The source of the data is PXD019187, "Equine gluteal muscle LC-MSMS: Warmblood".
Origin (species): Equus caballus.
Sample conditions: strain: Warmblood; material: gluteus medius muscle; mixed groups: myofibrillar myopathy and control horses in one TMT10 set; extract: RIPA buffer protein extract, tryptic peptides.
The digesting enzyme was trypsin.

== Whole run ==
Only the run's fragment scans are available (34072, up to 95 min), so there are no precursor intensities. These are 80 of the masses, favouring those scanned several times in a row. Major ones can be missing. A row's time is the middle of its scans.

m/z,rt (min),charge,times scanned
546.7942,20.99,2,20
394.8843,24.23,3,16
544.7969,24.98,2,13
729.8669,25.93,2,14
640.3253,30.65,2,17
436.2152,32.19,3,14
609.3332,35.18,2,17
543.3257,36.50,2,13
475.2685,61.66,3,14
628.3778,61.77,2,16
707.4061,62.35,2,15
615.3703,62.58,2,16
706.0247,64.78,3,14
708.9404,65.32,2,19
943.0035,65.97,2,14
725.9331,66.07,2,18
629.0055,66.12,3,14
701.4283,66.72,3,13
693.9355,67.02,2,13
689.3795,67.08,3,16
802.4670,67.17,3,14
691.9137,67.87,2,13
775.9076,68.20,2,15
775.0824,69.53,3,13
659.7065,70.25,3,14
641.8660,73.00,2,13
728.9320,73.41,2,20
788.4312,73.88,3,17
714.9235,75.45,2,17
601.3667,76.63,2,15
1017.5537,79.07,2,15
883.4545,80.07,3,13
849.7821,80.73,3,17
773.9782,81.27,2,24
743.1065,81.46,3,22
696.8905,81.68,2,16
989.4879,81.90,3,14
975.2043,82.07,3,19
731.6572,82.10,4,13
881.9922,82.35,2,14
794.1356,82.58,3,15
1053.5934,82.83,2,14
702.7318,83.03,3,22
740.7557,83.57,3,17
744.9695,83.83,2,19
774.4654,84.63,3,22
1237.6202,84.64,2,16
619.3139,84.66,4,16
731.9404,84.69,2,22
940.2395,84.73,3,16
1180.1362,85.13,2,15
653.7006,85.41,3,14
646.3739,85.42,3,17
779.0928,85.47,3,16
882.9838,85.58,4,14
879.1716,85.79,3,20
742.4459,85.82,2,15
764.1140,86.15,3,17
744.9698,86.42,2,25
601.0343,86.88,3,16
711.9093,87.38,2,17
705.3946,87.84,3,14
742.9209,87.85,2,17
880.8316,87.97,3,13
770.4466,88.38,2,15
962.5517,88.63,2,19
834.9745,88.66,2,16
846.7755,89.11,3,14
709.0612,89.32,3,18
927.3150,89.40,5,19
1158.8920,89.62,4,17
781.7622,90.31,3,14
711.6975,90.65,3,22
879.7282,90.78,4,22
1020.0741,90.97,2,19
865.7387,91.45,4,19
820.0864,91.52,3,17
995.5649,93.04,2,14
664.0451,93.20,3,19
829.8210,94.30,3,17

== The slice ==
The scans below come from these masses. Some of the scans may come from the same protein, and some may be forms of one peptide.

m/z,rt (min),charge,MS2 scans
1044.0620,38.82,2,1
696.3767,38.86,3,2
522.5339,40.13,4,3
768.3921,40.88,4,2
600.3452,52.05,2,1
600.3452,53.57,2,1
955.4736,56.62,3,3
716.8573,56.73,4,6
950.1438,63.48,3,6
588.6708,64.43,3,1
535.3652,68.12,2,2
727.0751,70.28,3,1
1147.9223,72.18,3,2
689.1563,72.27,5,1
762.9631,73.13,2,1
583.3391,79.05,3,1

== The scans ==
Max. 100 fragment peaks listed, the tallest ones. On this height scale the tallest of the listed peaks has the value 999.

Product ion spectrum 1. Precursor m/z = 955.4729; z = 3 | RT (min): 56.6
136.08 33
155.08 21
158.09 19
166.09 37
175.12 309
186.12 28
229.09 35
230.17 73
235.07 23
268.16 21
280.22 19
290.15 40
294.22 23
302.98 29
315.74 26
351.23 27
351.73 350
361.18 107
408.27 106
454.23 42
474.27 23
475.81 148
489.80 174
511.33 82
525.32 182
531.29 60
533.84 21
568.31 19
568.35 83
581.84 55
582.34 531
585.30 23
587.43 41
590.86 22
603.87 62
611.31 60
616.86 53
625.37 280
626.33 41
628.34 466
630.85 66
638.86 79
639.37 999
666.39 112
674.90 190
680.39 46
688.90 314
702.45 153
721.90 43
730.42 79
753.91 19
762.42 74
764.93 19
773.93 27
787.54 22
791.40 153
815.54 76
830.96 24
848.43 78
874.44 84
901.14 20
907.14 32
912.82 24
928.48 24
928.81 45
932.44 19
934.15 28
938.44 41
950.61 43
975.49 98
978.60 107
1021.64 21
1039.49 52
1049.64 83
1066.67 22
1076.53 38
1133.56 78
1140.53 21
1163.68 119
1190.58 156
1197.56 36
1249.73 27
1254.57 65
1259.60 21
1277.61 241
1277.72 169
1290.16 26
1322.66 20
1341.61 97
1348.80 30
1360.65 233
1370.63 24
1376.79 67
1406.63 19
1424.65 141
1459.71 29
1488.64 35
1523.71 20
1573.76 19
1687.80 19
Best candidate: [+229.1629]-K[+229.1629]DLYANNVM[+15.9949]SGGTTM[+15.9949]YPGIADR
ID confidence: high
Protein: Actin, alpha skeletal muscle (ACTA1, A0A090BWQ4)
Annotated peaks:
175.12,y1
290.15,y2
361.18,y3
474.27,y4
531.29,y5
628.34,y6
791.40,y7
938.44,y8
1039.49,y9
1140.53,y10
1197.56,y11
1254.57,y12
1341.61,y13
1488.64,y14
587.43,b1
294.22,b1++
702.45,b2
351.73,b2++
815.54,b3
408.27,b3++
978.60,b4
489.80,b4++
1049.64,b5
525.32,b5++
1163.68,b6
582.34,b6++
1277.72,b7
639.37,b7++
1376.79,b8
688.90,b8++
762.42,b9++
158.09,y1-NH3
611.31,y6-NH3
874.44,y8-CH4SO
975.49,y9-CH4SO
1076.53,y10-CH4SO
1133.56,y11-CH4SO
1190.58,y12-CH4SO
1277.61,y13-CH4SO
1424.65,y14-CH4SO
1523.71,y15-CH4SO
630.85,b7-NH3++
680.39,b8-NH3++
753.91,b9-NH3++
787.54,a3
950.61,a4
1021.64,a5
1249.73,a7
1348.80,a8
934.15,precursor-CH4SO+++
155.08,PG internal
229.09,NN internal
235.07,M[+15.9949]S internal
268.16,PGI internal
454.23,PGIAD internal
136.08,imm(Y)
230.17,whole tag

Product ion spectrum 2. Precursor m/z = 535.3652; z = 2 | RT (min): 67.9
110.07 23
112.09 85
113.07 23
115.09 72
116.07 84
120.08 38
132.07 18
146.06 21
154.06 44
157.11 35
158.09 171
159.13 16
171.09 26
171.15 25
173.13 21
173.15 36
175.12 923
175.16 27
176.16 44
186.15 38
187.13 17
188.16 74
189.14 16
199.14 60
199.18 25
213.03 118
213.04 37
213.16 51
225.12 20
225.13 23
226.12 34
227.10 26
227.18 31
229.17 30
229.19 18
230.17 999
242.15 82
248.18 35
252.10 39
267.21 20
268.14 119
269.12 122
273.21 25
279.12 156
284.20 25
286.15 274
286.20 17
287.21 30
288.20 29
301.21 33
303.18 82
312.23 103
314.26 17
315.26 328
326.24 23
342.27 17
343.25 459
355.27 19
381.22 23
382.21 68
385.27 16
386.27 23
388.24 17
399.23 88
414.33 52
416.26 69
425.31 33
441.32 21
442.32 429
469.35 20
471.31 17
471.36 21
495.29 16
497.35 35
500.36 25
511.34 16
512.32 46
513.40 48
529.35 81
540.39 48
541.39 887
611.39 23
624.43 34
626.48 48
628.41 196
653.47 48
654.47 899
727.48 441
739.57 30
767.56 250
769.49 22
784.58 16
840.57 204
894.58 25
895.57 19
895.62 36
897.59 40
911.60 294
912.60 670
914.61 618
Best candidate: [+229.1629]-IVVLLQR
ID confidence: high
Protein: Proteasome activator complex subunit 1 (PSME1, A0A9L0SQJ4)
Annotated peaks:
175.12,y1
303.18,y2
416.26,y3
529.35,y4
628.41,y5
727.48,y6
343.25,b1
442.32,b2
541.39,b3
654.47,b4
767.56,b5
895.62,b6
157.11,y1-H2O
158.09,y1-NH3
286.15,y2-NH3
399.23,y3-NH3
512.32,y4-NH3
611.39,y5-NH3
315.26,a1
414.33,a2
513.40,a3
626.48,a4
739.57,a5
171.15,VV-CO internal
199.14,VV internal
199.18,LL-CO internal
213.16,VL internal
227.18,LL internal
242.15,LQ internal
312.23,VVL internal
326.24,VLL internal
425.31,VVLL internal
112.09,imm(R-NH3)
230.17,whole tag

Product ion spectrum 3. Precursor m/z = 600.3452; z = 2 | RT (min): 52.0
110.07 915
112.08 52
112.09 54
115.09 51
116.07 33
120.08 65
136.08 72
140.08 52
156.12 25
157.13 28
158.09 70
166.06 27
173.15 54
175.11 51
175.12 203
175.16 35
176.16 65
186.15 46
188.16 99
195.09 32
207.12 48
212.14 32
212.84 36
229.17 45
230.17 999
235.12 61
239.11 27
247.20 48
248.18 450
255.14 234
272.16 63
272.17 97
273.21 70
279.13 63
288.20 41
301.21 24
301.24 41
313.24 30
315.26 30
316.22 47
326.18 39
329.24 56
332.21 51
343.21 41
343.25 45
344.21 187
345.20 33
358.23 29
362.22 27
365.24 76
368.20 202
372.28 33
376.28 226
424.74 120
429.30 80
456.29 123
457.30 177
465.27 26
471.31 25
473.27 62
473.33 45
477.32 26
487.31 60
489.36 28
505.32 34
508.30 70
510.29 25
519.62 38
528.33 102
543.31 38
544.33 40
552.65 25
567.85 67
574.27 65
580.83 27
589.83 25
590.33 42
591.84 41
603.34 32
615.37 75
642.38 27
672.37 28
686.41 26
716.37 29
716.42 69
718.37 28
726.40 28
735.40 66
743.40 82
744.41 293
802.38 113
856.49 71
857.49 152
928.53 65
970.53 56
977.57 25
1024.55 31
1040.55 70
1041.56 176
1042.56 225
Best candidate: [+229.1629]-NLASELAPR
ID confidence: high
Protein: Uncharacterized protein (A0A3Q2HDY6)
Annotated peaks:
175.12,y1
272.17,y2
343.21,y3
456.29,y4
672.37,y6
743.40,y7
856.49,y8
344.21,b1
457.30,b2
528.33,b3
615.37,b4
744.41,b5
857.49,b6
928.53,b7
158.09,y1-NH3
255.14,y2-NH3
326.18,y3-NH3
726.40,b5-H2O
316.22,a1
429.30,a2
716.42,a5
591.84,precursor-NH3++
272.16,LAS internal
112.09,imm(R-NH3)
230.17,whole tag

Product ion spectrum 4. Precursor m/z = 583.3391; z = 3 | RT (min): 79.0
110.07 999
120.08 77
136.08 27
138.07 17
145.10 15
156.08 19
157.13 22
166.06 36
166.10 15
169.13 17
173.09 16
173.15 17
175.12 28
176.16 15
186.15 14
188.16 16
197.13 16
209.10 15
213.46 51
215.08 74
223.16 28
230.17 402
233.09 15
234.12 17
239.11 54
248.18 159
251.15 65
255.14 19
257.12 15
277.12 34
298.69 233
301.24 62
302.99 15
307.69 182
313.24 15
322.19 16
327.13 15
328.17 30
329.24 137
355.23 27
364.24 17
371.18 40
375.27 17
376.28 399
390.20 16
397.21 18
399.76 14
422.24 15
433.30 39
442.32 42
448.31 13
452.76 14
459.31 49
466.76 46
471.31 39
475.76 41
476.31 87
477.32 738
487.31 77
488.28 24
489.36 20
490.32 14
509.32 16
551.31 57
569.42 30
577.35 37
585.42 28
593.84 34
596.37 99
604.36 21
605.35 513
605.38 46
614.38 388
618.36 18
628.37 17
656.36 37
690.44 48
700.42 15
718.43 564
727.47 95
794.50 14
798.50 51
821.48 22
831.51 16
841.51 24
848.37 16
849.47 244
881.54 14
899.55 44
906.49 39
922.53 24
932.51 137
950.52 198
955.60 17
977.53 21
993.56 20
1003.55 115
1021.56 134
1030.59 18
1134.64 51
Best candidate: [+229.1629]-VFELMTALHTK[+229.1629]
ID confidence: high
Protein: Proteasome activator complex subunit 1 (PSME1, A0A9L0SQJ4)
Annotated peaks:
376.28,y1
477.32,y2
614.38,y3
307.69,y3++
727.47,y4
364.24,y4++
798.50,y5
399.76,y5++
899.55,y6
1030.59,y7
329.24,b1
476.31,b2
605.35,b3
718.43,b4
849.47,b5
950.52,b6
1021.56,b7
1134.64,b8
459.31,y2-H2O
596.37,y3-H2O
298.69,y3-H2O++
355.23,y4-H2O++
881.54,y6-H2O
700.42,b4-H2O
932.51,b6-H2O
1003.55,b7-H2O
301.24,a1
448.31,a2
690.44,a4
821.48,a5
922.53,a6
993.56,a7
145.10,TA-CO internal
173.09,TA internal
215.08,MT-H2O internal
223.16,LH-CO internal
233.09,MT internal
239.11,HT internal
251.15,LH internal
277.12,FE internal
322.19,ALH internal
390.20,FEL internal
110.07,imm(H)
120.08,imm(F)
230.17,whole tag

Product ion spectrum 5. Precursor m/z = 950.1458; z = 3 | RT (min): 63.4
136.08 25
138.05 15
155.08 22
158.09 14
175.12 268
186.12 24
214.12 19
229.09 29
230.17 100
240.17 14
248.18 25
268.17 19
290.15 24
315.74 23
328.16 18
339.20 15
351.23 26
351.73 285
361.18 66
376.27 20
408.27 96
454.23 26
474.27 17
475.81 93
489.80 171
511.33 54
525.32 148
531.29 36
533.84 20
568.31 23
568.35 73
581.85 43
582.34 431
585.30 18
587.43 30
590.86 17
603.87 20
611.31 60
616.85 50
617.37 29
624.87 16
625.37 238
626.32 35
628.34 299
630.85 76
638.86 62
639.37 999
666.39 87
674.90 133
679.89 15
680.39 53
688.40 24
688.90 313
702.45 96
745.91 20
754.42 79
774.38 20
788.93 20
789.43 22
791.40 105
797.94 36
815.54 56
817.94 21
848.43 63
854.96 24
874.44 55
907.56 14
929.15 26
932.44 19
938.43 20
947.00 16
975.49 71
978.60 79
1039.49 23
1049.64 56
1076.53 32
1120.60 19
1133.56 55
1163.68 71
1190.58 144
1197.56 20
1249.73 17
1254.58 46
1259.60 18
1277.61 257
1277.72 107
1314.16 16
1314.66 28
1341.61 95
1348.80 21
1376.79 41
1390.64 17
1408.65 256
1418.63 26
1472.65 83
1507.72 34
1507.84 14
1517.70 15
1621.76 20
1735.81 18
Relative to scan 1, the neutral mass is about 15.98 Da lighter. Shared peaks include scan 1's y5, y6, y7, y8, y9, y11, y12 and y13. Shifted by that mass, divided by the ion's charge: that scan's b9++ to 754.42, y14 to 1472.65.
Best candidate: [+229.1629]-K[+229.1629]DLYANNVMSGGTTM[+15.9949]YPGIADR
ID confidence: high
Protein: Actin, alpha skeletal muscle (ACTA1, A0A090BWQ4)
Annotated peaks:
175.12,y1
290.15,y2
361.18,y3
474.27,y4
531.29,y5
628.34,y6
791.40,y7
938.43,y8
1039.49,y9
1197.56,y11
1254.58,y12
1341.61,y13
1472.65,y14
587.43,b1
702.45,b2
351.73,b2++
815.54,b3
408.27,b3++
978.60,b4
489.80,b4++
1049.64,b5
525.32,b5++
1163.68,b6
582.34,b6++
1277.72,b7
639.37,b7++
1376.79,b8
688.90,b8++
1507.84,b9
754.42,b9++
797.94,b10++
854.96,b12++
158.09,y1-NH3
611.31,y6-NH3
774.38,y7-NH3
874.44,y8-CH4SO
975.49,y9-CH4SO
1076.53,y10-CH4SO
1133.56,y11-CH4SO
1190.58,y12-CH4SO
1277.61,y13-CH4SO
1408.65,y14-CH4SO
1507.72,y15-CH4SO
1621.76,y16-CH4SO
1735.81,y17-CH4SO
630.85,b7-NH3++
679.89,b8-H2O++
680.39,b8-NH3++
745.91,b9-NH3++
788.93,b10-H2O++
789.43,b10-NH3++
817.94,b11-NH3++
947.00,b14-H2O++
1249.73,a7
1348.80,a8
155.08,PG internal
186.12,NV-CO internal
214.12,NV internal
229.09,NN internal
268.17,PGI internal
328.16,NNV internal
339.20,PGIA internal
454.23,PGIAD internal
136.08,imm(Y)
230.17,whole tag

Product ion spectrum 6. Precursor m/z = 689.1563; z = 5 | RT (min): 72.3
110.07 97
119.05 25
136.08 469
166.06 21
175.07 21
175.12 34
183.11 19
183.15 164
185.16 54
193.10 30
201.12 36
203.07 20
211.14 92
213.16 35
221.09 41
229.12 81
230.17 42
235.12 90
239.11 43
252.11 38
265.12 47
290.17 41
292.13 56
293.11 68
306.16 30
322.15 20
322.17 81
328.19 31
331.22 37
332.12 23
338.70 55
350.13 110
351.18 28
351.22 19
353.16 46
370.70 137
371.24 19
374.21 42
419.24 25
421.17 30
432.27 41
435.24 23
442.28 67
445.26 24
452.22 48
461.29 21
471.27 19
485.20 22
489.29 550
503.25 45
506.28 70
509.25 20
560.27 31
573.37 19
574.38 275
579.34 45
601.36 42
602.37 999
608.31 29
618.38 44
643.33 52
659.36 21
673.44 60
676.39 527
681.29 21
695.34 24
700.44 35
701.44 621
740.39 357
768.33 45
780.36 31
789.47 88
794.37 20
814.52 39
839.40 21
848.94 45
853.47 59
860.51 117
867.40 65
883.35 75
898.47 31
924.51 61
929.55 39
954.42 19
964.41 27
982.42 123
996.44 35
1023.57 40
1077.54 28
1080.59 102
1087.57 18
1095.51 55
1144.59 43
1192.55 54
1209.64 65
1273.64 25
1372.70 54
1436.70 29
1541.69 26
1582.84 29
Best candidate: [+229.1629]-TTGIVLDSGDGVTHNVPIYEGYALPHAIM[+15.9949]R
ID confidence: high
Protein: Actin, alpha skeletal muscle (ACTA1, A0A090BWQ4)
Annotated peaks:
175.12,y1
322.15,y2
435.24,y3
506.28,y4
643.33,y5
322.17,y5++
740.39,y6
370.70,y6++
853.47,y7
924.51,y8
1087.57,y9
1144.59,y10
1273.64,y11
1436.70,y12
331.22,b1
432.27,b2
489.29,b3
602.37,b4
701.44,b5
814.52,b6
929.55,b7
848.94,b15++
898.47,b16++
371.24,y3-CH4SO
442.28,y4-CH4SO
579.34,y5-CH4SO
290.17,y5-CH4SO++
676.39,y6-CH4SO
338.70,y6-CH4SO++
789.47,y7-CH4SO
860.51,y8-CH4SO
1023.57,y9-CH4SO
1080.59,y10-CH4SO
1209.64,y11-CH4SO
1372.70,y12-CH4SO
1582.84,y14-CH4SO
471.27,b3-H2O
461.29,a3
574.38,a4
673.44,a5
175.07,DS-CO internal
183.11,VT-H2O internal
183.15,PI-CO internal
185.16,IV-CO internal
193.10,GY-CO internal
201.12,VT internal
203.07,DS internal
211.14,PI internal
213.16,IV internal
221.09,GY internal
229.12,LD internal
235.12,PH internal
239.11,TH internal
252.11,HN internal
265.12,YE-CO internal
292.13,GYA internal
293.11,YE internal
306.16,PHA internal
328.19,VLD internal
332.12,YEG-H2O internal
350.13,YEG internal
351.18,HNV internal
353.16,THN internal
374.21,PIY internal
419.24,ALPH internal
421.17,EGYA internal
452.22,VTHN internal
503.25,PIYE internal
560.27,PIYEG internal
110.07,imm(H)
136.08,imm(Y)
230.17,whole tag

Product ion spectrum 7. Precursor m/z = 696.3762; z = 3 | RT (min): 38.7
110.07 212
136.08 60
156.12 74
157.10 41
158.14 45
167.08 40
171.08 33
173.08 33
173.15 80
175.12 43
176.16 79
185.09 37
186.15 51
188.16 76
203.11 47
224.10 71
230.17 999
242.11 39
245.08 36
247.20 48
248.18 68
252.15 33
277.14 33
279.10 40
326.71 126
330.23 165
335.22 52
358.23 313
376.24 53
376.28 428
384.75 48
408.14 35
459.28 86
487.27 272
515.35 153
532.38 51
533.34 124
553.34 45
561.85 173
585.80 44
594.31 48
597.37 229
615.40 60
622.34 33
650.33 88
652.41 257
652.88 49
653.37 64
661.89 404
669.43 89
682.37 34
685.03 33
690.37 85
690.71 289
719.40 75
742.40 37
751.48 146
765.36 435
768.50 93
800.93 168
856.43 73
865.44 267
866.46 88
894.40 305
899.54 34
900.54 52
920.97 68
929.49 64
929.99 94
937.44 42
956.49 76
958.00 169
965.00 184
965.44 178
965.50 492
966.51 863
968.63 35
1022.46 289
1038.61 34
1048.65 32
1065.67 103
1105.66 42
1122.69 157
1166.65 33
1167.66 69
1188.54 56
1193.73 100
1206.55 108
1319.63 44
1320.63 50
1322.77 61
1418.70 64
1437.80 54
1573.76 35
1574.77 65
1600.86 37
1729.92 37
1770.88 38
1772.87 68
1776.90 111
Best candidate: [+229.1629]-QEYDEAGPSIVHRK[+229.1629]
ID confidence: high
Protein: Actin, alpha skeletal muscle (ACTA1, A0A090BWQ4)
Annotated peaks:
376.28,y1
532.38,y2
669.43,y3
335.22,y3++
768.50,y4
384.75,y4++
968.63,y6
1065.67,y7
533.34,y7++
1122.69,y8
561.85,y8++
1193.73,y9
597.37,y9++
1322.77,y10
661.89,y10++
1437.80,y11
719.40,y11++
1600.86,y12
800.93,y12++
1729.92,y13
358.23,b1
487.27,b2
650.33,b3
765.36,b4
894.40,b5
965.44,b6
1022.46,b7
1206.55,b9
1319.63,b10
1418.70,b11
856.43,b13++
515.35,y2-NH3
652.41,y3-NH3
326.71,y3-NH3++
751.48,y4-NH3
376.24,y4-NH3++
1048.65,y7-NH3
1105.66,y8-NH3
553.34,y8-NH3++
652.88,y10-H2O++
653.37,y10-NH3++
1188.54,b9-H2O
330.23,a1
459.28,a2
622.34,a3
937.44,a6
690.37,precursor-H2O+++
690.71,precursor-NH3+++
157.10,PS-CO internal
167.08,PS-H2O internal
185.09,PS internal
224.10,GPS-H2O internal
242.11,GPS internal
245.08,DE internal
279.10,YD internal
408.14,EYD internal
110.07,imm(H)
136.08,imm(Y)
230.17,whole tag
1320.63,b10 M+1

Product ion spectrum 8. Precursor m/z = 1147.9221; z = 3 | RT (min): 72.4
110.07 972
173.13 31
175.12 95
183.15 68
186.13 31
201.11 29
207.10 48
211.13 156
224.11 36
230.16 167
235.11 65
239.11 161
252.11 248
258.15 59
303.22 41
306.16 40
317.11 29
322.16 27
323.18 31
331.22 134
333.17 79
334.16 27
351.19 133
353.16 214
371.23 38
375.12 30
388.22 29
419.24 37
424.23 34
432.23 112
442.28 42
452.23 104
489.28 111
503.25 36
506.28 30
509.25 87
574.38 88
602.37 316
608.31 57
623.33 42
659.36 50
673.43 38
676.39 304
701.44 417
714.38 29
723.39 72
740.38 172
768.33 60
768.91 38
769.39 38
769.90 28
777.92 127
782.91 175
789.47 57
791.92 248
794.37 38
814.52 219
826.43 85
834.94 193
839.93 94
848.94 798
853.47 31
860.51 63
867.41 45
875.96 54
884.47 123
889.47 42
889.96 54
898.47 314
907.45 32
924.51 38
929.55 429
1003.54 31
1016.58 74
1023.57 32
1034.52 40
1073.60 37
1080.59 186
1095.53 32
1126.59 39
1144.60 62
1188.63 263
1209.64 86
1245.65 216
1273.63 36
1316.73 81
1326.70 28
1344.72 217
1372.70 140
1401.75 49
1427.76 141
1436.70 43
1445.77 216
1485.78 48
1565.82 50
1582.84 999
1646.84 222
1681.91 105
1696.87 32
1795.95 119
The same neutral mass as scan 6, in a different charge state and at about the same time. Shared peaks include that scan's y1, y4, y6, y7, y8, y10, y11 and y12.
Best candidate: [+229.1629]-TTGIVLDSGDGVTHNVPIYEGYALPHAIM[+15.9949]R
ID confidence: high
Protein: Actin, alpha skeletal muscle (ACTA1, A0A090BWQ4)
Annotated peaks:
175.12,y1
506.28,y4
740.38,y6
853.47,y7
924.51,y8
1144.60,y10
1273.63,y11
1436.70,y12
1646.84,y14
331.22,b1
489.28,b3
602.37,b4
701.44,b5
814.52,b6
929.55,b7
1016.58,b8
1073.60,b9
1188.63,b10
1245.65,b11
1344.72,b12
1445.77,b13
1582.84,b14
791.92,b14++
1696.87,b15
848.94,b15++
1795.95,b16
898.47,b16++
1003.54,b18++
442.28,y4-CH4SO
676.39,y6-CH4SO
789.47,y7-CH4SO
860.51,y8-CH4SO
1023.57,y9-CH4SO
1080.59,y10-CH4SO
1209.64,y11-CH4SO
1372.70,y12-CH4SO
1485.78,y13-CH4SO
1681.91,y15-CH4SO
1326.70,b12-H2O
1427.76,b13-H2O
782.91,b14-H2O++
839.93,b15-H2O++
889.47,b16-H2O++
889.96,b16-NH3++
303.22,a1
574.38,a4
1316.73,a12
1126.59,precursor-CH4SO+++
224.11,HN-CO internal
239.11,TH internal
252.11,HN internal
306.16,PHA internal
317.11,SGDG internal
353.16,THN internal
419.24,ALPH internal
452.23,VTHN internal
110.07,imm(H)

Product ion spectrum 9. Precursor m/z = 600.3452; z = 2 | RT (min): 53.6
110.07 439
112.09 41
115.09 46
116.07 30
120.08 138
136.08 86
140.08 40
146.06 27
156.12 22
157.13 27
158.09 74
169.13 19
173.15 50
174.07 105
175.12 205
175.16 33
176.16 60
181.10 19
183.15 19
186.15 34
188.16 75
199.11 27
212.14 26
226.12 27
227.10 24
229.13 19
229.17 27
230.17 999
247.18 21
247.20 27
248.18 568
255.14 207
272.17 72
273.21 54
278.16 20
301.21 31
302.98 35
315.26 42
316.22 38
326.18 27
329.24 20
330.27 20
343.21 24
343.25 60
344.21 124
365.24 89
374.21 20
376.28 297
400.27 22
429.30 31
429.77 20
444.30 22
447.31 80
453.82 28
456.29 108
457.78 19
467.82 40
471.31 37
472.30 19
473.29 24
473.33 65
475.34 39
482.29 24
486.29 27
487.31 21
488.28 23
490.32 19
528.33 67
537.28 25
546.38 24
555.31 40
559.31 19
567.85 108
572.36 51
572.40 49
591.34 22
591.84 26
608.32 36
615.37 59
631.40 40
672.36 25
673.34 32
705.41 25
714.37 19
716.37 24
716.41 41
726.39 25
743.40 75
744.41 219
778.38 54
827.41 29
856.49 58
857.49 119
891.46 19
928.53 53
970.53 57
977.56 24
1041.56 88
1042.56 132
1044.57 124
The same precursor as scan 3, but 2 min later. The peaks in common include scan 3's b7, y1, y2, y3, y4, y6, y7 and y8.
Best candidate: [+229.1629]-NLASELAPR
ID confidence: high
Protein: Uncharacterized protein (A0A3Q2HDY6)
Annotated peaks:
175.12,y1
272.17,y2
343.21,y3
456.29,y4
672.36,y6
743.40,y7
856.49,y8
344.21,b1
528.33,b3
615.37,b4
744.41,b5
857.49,b6
928.53,b7
158.09,y1-NH3
255.14,y2-NH3
326.18,y3-NH3
726.39,b5-H2O
316.22,a1
429.30,a2
716.41,a5
591.34,precursor-H2O++
591.84,precursor-NH3++
112.09,imm(R-NH3)
230.17,whole tag

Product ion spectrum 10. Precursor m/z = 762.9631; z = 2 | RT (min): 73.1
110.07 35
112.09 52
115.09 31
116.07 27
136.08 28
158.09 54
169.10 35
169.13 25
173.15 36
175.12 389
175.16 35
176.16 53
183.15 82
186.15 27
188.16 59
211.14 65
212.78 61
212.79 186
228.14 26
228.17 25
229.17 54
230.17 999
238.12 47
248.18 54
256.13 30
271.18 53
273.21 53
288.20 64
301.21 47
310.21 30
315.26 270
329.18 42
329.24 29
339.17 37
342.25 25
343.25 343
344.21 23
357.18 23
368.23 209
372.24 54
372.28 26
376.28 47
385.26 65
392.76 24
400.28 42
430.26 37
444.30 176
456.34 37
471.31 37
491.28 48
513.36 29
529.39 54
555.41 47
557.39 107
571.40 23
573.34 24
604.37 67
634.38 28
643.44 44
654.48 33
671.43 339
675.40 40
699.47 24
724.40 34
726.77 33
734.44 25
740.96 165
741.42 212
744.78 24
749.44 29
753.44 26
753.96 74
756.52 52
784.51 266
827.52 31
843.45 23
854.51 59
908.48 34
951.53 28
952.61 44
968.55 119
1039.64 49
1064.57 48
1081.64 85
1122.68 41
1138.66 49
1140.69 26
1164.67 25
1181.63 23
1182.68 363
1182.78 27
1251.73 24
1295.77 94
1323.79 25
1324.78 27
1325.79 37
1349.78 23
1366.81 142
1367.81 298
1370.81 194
Best candidate: [+229.1629]-ITLNLPASTPLR
ID confidence: high
Protein: Ubiquitin carboxyl-terminal hydrolase 47 (USP47, F6TFK4)
Annotated peaks:
175.12,y1
288.20,y2
385.26,y3
573.34,y5
741.42,y7
854.51,y8
968.55,y9
1081.64,y10
1182.68,y11
343.25,b1
444.30,b2
557.39,b3
671.43,b4
784.51,b5
952.61,b7
1039.64,b8
1140.69,b9
158.09,y1-NH3
271.18,y2-NH3
368.23,y3-NH3
724.40,y7-NH3
951.53,y9-NH3
1164.67,y11-H2O
1122.68,b9-H2O
315.26,a1
529.39,a3
643.44,a4
756.52,a5
753.96,precursor-H2O++
169.10,PA internal
183.15,LP-CO internal
211.14,LP internal
228.14,LN internal
238.12,PAS-H2O internal
256.13,PAS internal
329.18,TLN internal
357.18,PAST internal
112.09,imm(R-NH3)
230.17,whole tag

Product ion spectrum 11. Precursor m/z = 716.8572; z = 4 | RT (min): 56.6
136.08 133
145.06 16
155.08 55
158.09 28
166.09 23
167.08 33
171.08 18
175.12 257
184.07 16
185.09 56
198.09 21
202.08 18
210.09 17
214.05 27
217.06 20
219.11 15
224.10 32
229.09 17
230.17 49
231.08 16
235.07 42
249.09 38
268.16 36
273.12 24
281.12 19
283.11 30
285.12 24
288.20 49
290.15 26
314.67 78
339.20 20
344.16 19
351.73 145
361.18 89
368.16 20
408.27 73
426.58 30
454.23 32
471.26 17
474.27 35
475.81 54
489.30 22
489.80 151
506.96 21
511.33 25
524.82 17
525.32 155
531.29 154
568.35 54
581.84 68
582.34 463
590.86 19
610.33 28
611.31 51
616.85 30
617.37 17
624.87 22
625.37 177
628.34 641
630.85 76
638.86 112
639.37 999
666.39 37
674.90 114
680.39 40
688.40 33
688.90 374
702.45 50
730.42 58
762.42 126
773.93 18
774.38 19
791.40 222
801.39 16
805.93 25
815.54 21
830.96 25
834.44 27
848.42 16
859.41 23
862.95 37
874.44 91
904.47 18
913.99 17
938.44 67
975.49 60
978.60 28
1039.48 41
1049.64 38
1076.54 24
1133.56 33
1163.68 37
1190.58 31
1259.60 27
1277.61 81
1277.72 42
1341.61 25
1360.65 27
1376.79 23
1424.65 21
Same neutral mass as scan 1, at another charge and at about the same time. Recurring here: scan 1's y3, y4, y5, y6, y7, y8, y9 and y13.
Best candidate: [+229.1629]-K[+229.1629]DLYANNVM[+15.9949]SGGTTM[+15.9949]YPGIADR
ID confidence: high
Protein: Actin, alpha skeletal muscle (ACTA1, A0A090BWQ4)
Annotated peaks:
175.12,y1
290.15,y2
361.18,y3
474.27,y4
531.29,y5
628.34,y6
314.67,y6++
791.40,y7
938.44,y8
1039.48,y9
1341.61,y13
702.45,b2
351.73,b2++
815.54,b3
408.27,b3++
978.60,b4
489.80,b4++
1049.64,b5
525.32,b5++
1163.68,b6
582.34,b6++
1277.72,b7
639.37,b7++
1376.79,b8
688.90,b8++
762.42,b9++
805.93,b10++
834.44,b11++
862.95,b12++
158.09,y1-NH3
273.12,y2-NH3
344.16,y3-NH3
610.33,y6-H2O
611.31,y6-NH3
774.38,y7-NH3
874.44,y8-CH4SO
975.49,y9-CH4SO
1076.54,y10-CH4SO
1133.56,y11-CH4SO
1190.58,y12-CH4SO
1277.61,y13-CH4SO
1424.65,y14-CH4SO
630.85,b7-NH3++
680.39,b8-NH3++
904.47,b13-H2O++
145.06,SG internal
155.08,PG internal
184.07,SGG-H2O internal
202.08,SGG internal
217.06,M[+15.9949]S-H2O internal
229.09,NN internal
231.08,TM[+15.9949]-H2O internal
235.07,M[+15.9949]S internal
249.09,TM[+15.9949] internal
268.16,PGI internal
339.20,PGIA internal
454.23,PGIAD internal
136.08,imm(Y)
230.17,whole tag

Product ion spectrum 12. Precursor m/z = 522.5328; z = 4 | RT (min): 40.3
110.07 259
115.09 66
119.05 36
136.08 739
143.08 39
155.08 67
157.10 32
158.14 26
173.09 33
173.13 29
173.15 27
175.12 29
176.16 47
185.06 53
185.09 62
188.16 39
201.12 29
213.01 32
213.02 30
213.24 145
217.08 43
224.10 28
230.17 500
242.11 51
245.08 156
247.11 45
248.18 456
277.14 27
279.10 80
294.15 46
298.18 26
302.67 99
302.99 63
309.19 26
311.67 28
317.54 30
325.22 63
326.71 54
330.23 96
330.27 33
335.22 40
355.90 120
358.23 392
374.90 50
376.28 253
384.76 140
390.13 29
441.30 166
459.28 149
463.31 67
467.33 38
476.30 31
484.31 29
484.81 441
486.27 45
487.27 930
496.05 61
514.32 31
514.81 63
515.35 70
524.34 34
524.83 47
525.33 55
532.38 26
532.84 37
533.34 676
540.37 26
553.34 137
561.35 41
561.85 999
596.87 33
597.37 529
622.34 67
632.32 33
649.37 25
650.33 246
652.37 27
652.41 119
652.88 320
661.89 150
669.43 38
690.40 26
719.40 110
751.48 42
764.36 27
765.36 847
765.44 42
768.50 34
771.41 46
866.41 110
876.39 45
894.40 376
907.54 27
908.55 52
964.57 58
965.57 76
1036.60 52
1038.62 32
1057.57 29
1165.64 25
The same neutral mass as scan 7, at another charge, but 2 min later. The peaks in common include that scan's y3++, y4, y4++, y7++, y8++, y9++, y10++ and y11++.
Best candidate: [+229.1629]-QEYDEAGPSIVHRK[+229.1629]
ID confidence: high
Protein: Actin, alpha skeletal muscle (ACTA1, A0A090BWQ4)
Annotated peaks:
376.28,y1
532.38,y2
669.43,y3
335.22,y3++
768.50,y4
384.76,y4++
441.30,y5++
484.81,y6++
533.34,y7++
355.90,y7+++
561.85,y8++
374.90,y8+++
597.37,y9++
661.89,y10++
719.40,y11++
358.23,b1
487.27,b2
650.33,b3
765.36,b4
894.40,b5
515.35,y2-NH3
652.41,y3-NH3
326.71,y3-NH3++
751.48,y4-NH3
476.30,y6-NH3++
524.34,y7-H2O++
524.83,y7-NH3++
553.34,y8-NH3++
652.88,y10-H2O++
632.32,b3-H2O
876.39,b5-H2O
330.23,a1
459.28,a2
622.34,a3
866.41,a5
155.08,GP internal
157.10,PS-CO internal
173.13,SI-CO internal
185.09,PS internal
201.12,SI internal
217.08,DE-CO internal
224.10,GPS-H2O internal
242.11,GPS internal
245.08,DE internal
279.10,YD internal
298.18,PSI internal
690.40,PSIVHR internal
110.07,imm(H)
136.08,imm(Y)
230.17,whole tag
525.33,y7-NH3++ M+1

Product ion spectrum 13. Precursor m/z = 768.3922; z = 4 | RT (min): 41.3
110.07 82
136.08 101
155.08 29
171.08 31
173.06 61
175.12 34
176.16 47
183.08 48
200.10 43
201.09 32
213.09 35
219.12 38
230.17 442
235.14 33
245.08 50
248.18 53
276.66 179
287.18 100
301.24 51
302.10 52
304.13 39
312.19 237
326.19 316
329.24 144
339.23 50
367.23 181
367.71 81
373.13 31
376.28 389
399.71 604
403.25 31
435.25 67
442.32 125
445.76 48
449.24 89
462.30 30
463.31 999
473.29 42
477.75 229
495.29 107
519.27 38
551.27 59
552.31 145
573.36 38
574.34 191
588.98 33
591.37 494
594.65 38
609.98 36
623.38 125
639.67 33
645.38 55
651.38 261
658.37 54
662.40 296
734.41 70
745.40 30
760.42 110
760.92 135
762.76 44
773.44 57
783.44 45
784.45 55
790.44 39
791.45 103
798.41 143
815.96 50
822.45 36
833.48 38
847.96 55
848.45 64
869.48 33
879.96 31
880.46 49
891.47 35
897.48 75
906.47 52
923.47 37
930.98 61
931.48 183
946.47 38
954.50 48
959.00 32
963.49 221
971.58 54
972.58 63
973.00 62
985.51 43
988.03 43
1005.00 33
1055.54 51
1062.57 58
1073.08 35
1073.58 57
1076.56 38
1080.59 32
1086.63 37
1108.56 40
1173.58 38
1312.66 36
Best candidate: [+229.1629]-HQGVM[+15.9949]VGM[+15.9949]GQK[+229.1629]DSYVGDEAQSK[+229.1629]
ID confidence: high
Protein: Actin, alpha skeletal muscle (ACTA1, A0A090BWQ4)
Annotated peaks:
376.28,y1
463.31,y2
591.37,y3
662.40,y4
791.45,y5
906.47,y6
963.49,y7
1062.57,y8
1312.66,y10
985.51,y14++
367.23,b1
495.29,b2
552.31,b3
276.66,b3++
651.38,b4
326.19,b4++
798.41,b5
399.71,b5++
897.48,b6
449.24,b6++
954.50,b7
477.75,b7++
551.27,b8++
822.45,b11++
879.96,b12++
923.47,b13++
1005.00,b14++
573.36,y3-H2O
574.34,y3-NH3
287.18,y3-H2O++
645.38,y4-NH3
773.44,y5-H2O
946.47,y7-NH3
734.41,b5-CH4SO
833.48,b6-CH4SO
339.23,a1
623.38,a4
869.48,a6
173.06,GD internal
183.08,EA-H2O internal
200.10,AQ internal
201.09,EA internal
245.08,DE internal
302.10,GDE internal
304.13,GVM[+15.9949] internal
373.13,GDEA internal
473.29,K[+229.1629]D internal
658.37,GQK[+229.1629]D internal
110.07,imm(H)
136.08,imm(Y)
230.17,whole tag
880.46,b12++ M+1

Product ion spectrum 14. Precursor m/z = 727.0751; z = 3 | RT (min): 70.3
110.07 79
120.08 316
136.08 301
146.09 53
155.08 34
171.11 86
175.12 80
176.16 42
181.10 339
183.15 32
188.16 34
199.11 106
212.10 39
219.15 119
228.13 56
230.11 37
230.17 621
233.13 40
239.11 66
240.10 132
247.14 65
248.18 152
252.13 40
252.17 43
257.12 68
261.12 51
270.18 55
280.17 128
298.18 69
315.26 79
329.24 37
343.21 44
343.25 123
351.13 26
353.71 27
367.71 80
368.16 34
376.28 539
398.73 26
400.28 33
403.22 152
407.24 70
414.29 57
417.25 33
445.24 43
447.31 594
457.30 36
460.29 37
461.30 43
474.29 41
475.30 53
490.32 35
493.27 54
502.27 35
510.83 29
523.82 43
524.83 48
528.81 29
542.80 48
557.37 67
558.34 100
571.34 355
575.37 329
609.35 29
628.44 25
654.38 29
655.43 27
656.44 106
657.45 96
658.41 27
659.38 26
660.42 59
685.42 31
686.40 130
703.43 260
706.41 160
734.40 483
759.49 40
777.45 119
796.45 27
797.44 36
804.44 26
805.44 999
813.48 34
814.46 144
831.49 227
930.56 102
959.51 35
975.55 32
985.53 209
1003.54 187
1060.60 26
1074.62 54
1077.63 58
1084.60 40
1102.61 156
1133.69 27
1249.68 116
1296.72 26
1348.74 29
Best candidate: [+229.1629]-LGGNYAPTVFVQQQAK[+229.1629]
ID confidence: high
Protein: Branched-chain-amino-acid aminotransferase (BCAT2, A0A9L0TSN4)
Annotated peaks:
376.28,y1
447.31,y2
575.37,y3
703.43,y4
831.49,y5
930.56,y6
1077.63,y7
343.25,b1
400.28,b2
457.30,b3
571.34,b4
734.40,b5
805.44,b6
1003.54,b8
1102.61,b9
1249.68,b10
1348.74,b11
558.34,y3-NH3
685.42,y4-H2O
686.40,y4-NH3
814.46,y5-NH3
1060.60,y7-NH3
985.53,b8-H2O
1084.60,b9-H2O
315.26,a1
706.41,a5
777.45,a6
975.55,a8
1074.62,a9
171.11,PT-CO internal
181.10,PT-H2O internal
199.11,PT internal
219.15,VF-CO internal
228.13,VQ internal
247.14,VF internal
257.12,QQ internal
280.17,PTV-H2O internal
298.18,PTV internal
445.24,PTVF internal
120.08,imm(F)
136.08,imm(Y)
230.17,whole tag

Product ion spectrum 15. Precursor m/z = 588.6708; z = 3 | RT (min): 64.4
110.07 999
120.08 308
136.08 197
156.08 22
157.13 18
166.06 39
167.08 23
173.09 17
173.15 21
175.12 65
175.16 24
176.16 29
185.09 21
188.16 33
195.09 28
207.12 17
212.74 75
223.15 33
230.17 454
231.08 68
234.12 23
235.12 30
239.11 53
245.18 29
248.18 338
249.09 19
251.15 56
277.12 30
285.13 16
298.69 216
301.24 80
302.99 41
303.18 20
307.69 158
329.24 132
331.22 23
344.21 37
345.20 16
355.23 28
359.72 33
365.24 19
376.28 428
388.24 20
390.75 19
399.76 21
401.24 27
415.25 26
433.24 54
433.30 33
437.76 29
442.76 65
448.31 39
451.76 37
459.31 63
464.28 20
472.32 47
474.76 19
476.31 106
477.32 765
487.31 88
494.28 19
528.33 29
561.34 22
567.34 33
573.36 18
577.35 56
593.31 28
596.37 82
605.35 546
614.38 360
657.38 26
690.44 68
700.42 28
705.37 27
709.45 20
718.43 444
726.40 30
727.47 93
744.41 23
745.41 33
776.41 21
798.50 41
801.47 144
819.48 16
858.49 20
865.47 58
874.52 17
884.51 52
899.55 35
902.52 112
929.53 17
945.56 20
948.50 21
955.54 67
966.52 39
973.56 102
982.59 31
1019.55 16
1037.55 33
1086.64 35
Against scan 4, this peptide measures about 16.00 Da heavier. The peaks in common include that scan's y1, y2, y3, y3++, y4, y5, y5++ and y6. Moved by the same mass: scan 4's b5 to 865.47, b6 to 966.52, b7 to 1037.55.
Best candidate: [+229.1629]-VFELM[+15.9949]TALHTK[+229.1629]
ID confidence: high
Protein: Proteasome activator complex subunit 1 (PSME1, A0A9L0SQJ4)
Annotated peaks:
376.28,y1
477.32,y2
614.38,y3
307.69,y3++
727.47,y4
798.50,y5
399.76,y5++
899.55,y6
329.24,b1
476.31,b2
605.35,b3
718.43,b4
865.47,b5
966.52,b6
1037.55,b7
459.31,y2-H2O
596.37,y3-H2O
298.69,y3-H2O++
709.45,y4-H2O
355.23,y4-H2O++
390.75,y5-H2O++
982.59,y7-CH4SO
700.42,b4-H2O
801.47,b5-CH4SO
902.52,b6-CH4SO
948.50,b6-H2O
973.56,b7-CH4SO
1019.55,b7-H2O
1086.64,b8-CH4SO
301.24,a1
448.31,a2
577.35,a3
690.44,a4
567.34,precursor-CH4SO+++
173.09,TA internal
223.15,LH-CO internal
231.08,M[+15.9949]T-H2O internal
239.11,HT internal
249.09,M[+15.9949]T internal
251.15,LH internal
277.12,FE internal
110.07,imm(H)
120.08,imm(F)
230.17,whole tag

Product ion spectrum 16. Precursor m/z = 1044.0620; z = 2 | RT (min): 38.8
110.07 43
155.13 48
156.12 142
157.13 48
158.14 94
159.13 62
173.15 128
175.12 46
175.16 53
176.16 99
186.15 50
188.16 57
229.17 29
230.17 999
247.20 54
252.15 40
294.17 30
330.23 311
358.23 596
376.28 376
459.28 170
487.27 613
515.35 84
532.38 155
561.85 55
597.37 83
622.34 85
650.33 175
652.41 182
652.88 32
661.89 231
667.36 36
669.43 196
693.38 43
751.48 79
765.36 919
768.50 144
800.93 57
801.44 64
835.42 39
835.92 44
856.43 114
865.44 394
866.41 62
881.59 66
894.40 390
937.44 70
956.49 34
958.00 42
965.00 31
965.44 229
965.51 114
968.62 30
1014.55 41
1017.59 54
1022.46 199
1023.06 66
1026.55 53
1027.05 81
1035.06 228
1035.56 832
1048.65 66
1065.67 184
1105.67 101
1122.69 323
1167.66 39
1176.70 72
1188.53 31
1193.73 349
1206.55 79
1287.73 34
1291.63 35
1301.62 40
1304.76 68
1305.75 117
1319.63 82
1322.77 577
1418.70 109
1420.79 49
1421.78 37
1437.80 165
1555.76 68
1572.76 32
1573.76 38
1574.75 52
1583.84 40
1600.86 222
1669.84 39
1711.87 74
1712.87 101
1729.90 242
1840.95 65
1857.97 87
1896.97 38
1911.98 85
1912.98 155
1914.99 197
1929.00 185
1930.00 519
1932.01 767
Same neutral mass as scan 7, in a different charge state and at about the same time. Recurring here: scan 7's y9, y9++, y10, y10++, y11, y12, y12++ and y13.
Best candidate: [+229.1629]-QEYDEAGPSIVHRK[+229.1629]
ID confidence: high
Protein: Actin, alpha skeletal muscle (ACTA1, A0A090BWQ4)
Annotated peaks:
376.28,y1
532.38,y2
669.43,y3
768.50,y4
881.59,y5
968.62,y6
1065.67,y7
1122.69,y8
561.85,y8++
1193.73,y9
597.37,y9++
1322.77,y10
661.89,y10++
1437.80,y11
1600.86,y12
800.93,y12++
1729.90,y13
358.23,b1
487.27,b2
650.33,b3
765.36,b4
894.40,b5
965.44,b6
1022.46,b7
1206.55,b9
1319.63,b10
1418.70,b11
1555.76,b12
856.43,b13++
515.35,y2-NH3
652.41,y3-NH3
751.48,y4-NH3
1048.65,y7-NH3
1105.67,y8-NH3
1176.70,y9-NH3
1304.76,y10-H2O
1305.75,y10-NH3
652.88,y10-H2O++
1583.84,y12-NH3
1712.87,y13-NH3
1188.53,b9-H2O
1301.62,b10-H2O
330.23,a1
459.28,a2
622.34,a3
866.41,a5
937.44,a6
1291.63,a10
1035.06,precursor-H2O++
1035.56,precursor-NH3++
294.17,HR internal
110.07,imm(H)
230.17,whole tag
801.44,y12++ M+1

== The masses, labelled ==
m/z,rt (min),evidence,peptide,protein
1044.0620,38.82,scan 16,[+229.1629]-QEYDEAGPSIVHRK[+229.1629],ACTA1
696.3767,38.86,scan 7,[+229.1629]-QEYDEAGPSIVHRK[+229.1629],ACTA1
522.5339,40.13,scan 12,[+229.1629]-QEYDEAGPSIVHRK[+229.1629],ACTA1
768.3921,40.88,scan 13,[+229.1629]-HQGVM[+15.9949]VGM[+15.9949]GQK[+229.1629]DSYVGDEAQSK[+229.1629],ACTA1
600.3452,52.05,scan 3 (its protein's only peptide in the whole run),[+229.1629]-NLASELAPR,Uncharacterized protein (A0A3Q2HDY6) (rests on one peptide)
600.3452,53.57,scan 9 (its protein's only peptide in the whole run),[+229.1629]-NLASELAPR,Uncharacterized protein (A0A3Q2HDY6) (rests on one peptide)
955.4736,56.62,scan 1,[+229.1629]-K[+229.1629]DLYANNVM[+15.9949]SGGTTM[+15.9949]YPGIADR,ACTA1
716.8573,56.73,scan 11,[+229.1629]-K[+229.1629]DLYANNVM[+15.9949]SGGTTM[+15.9949]YPGIADR,ACTA1
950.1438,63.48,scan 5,[+229.1629]-K[+229.1629]DLYANNVMSGGTTM[+15.9949]YPGIADR,ACTA1
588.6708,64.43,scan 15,[+229.1629]-VFELM[+15.9949]TALHTK[+229.1629],PSME1
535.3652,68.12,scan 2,[+229.1629]-IVVLLQR,PSME1
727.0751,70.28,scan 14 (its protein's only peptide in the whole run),[+229.1629]-LGGNYAPTVFVQQQAK[+229.1629],BCAT2 (rests on one peptide)
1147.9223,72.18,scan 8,[+229.1629]-TTGIVLDSGDGVTHNVPIYEGYALPHAIM[+15.9949]R,ACTA1
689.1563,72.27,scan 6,[+229.1629]-TTGIVLDSGDGVTHNVPIYEGYALPHAIM[+15.9949]R,ACTA1
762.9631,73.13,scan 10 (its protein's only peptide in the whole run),[+229.1629]-ITLNLPASTPLR,USP47 (rests on one peptide)
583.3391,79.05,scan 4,[+229.1629]-VFELMTALHTK[+229.1629],PSME1

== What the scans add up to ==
- Scans 1, 5, 6, 7, 8, 11, 12, 13 and 16: 4 peptides of Actin, alpha skeletal muscle (ACTA1, A0A090BWQ4). These scans cover residues 42-63, 150-179, 293-314 and 362-375 of its 377 residues.
- Scans 2, 4 and 15: 2 peptides of Proteasome activator complex subunit 1 (PSME1, A0A9L0SQJ4). These scans cover residues 240-246 and 286-296 of its 379 residues.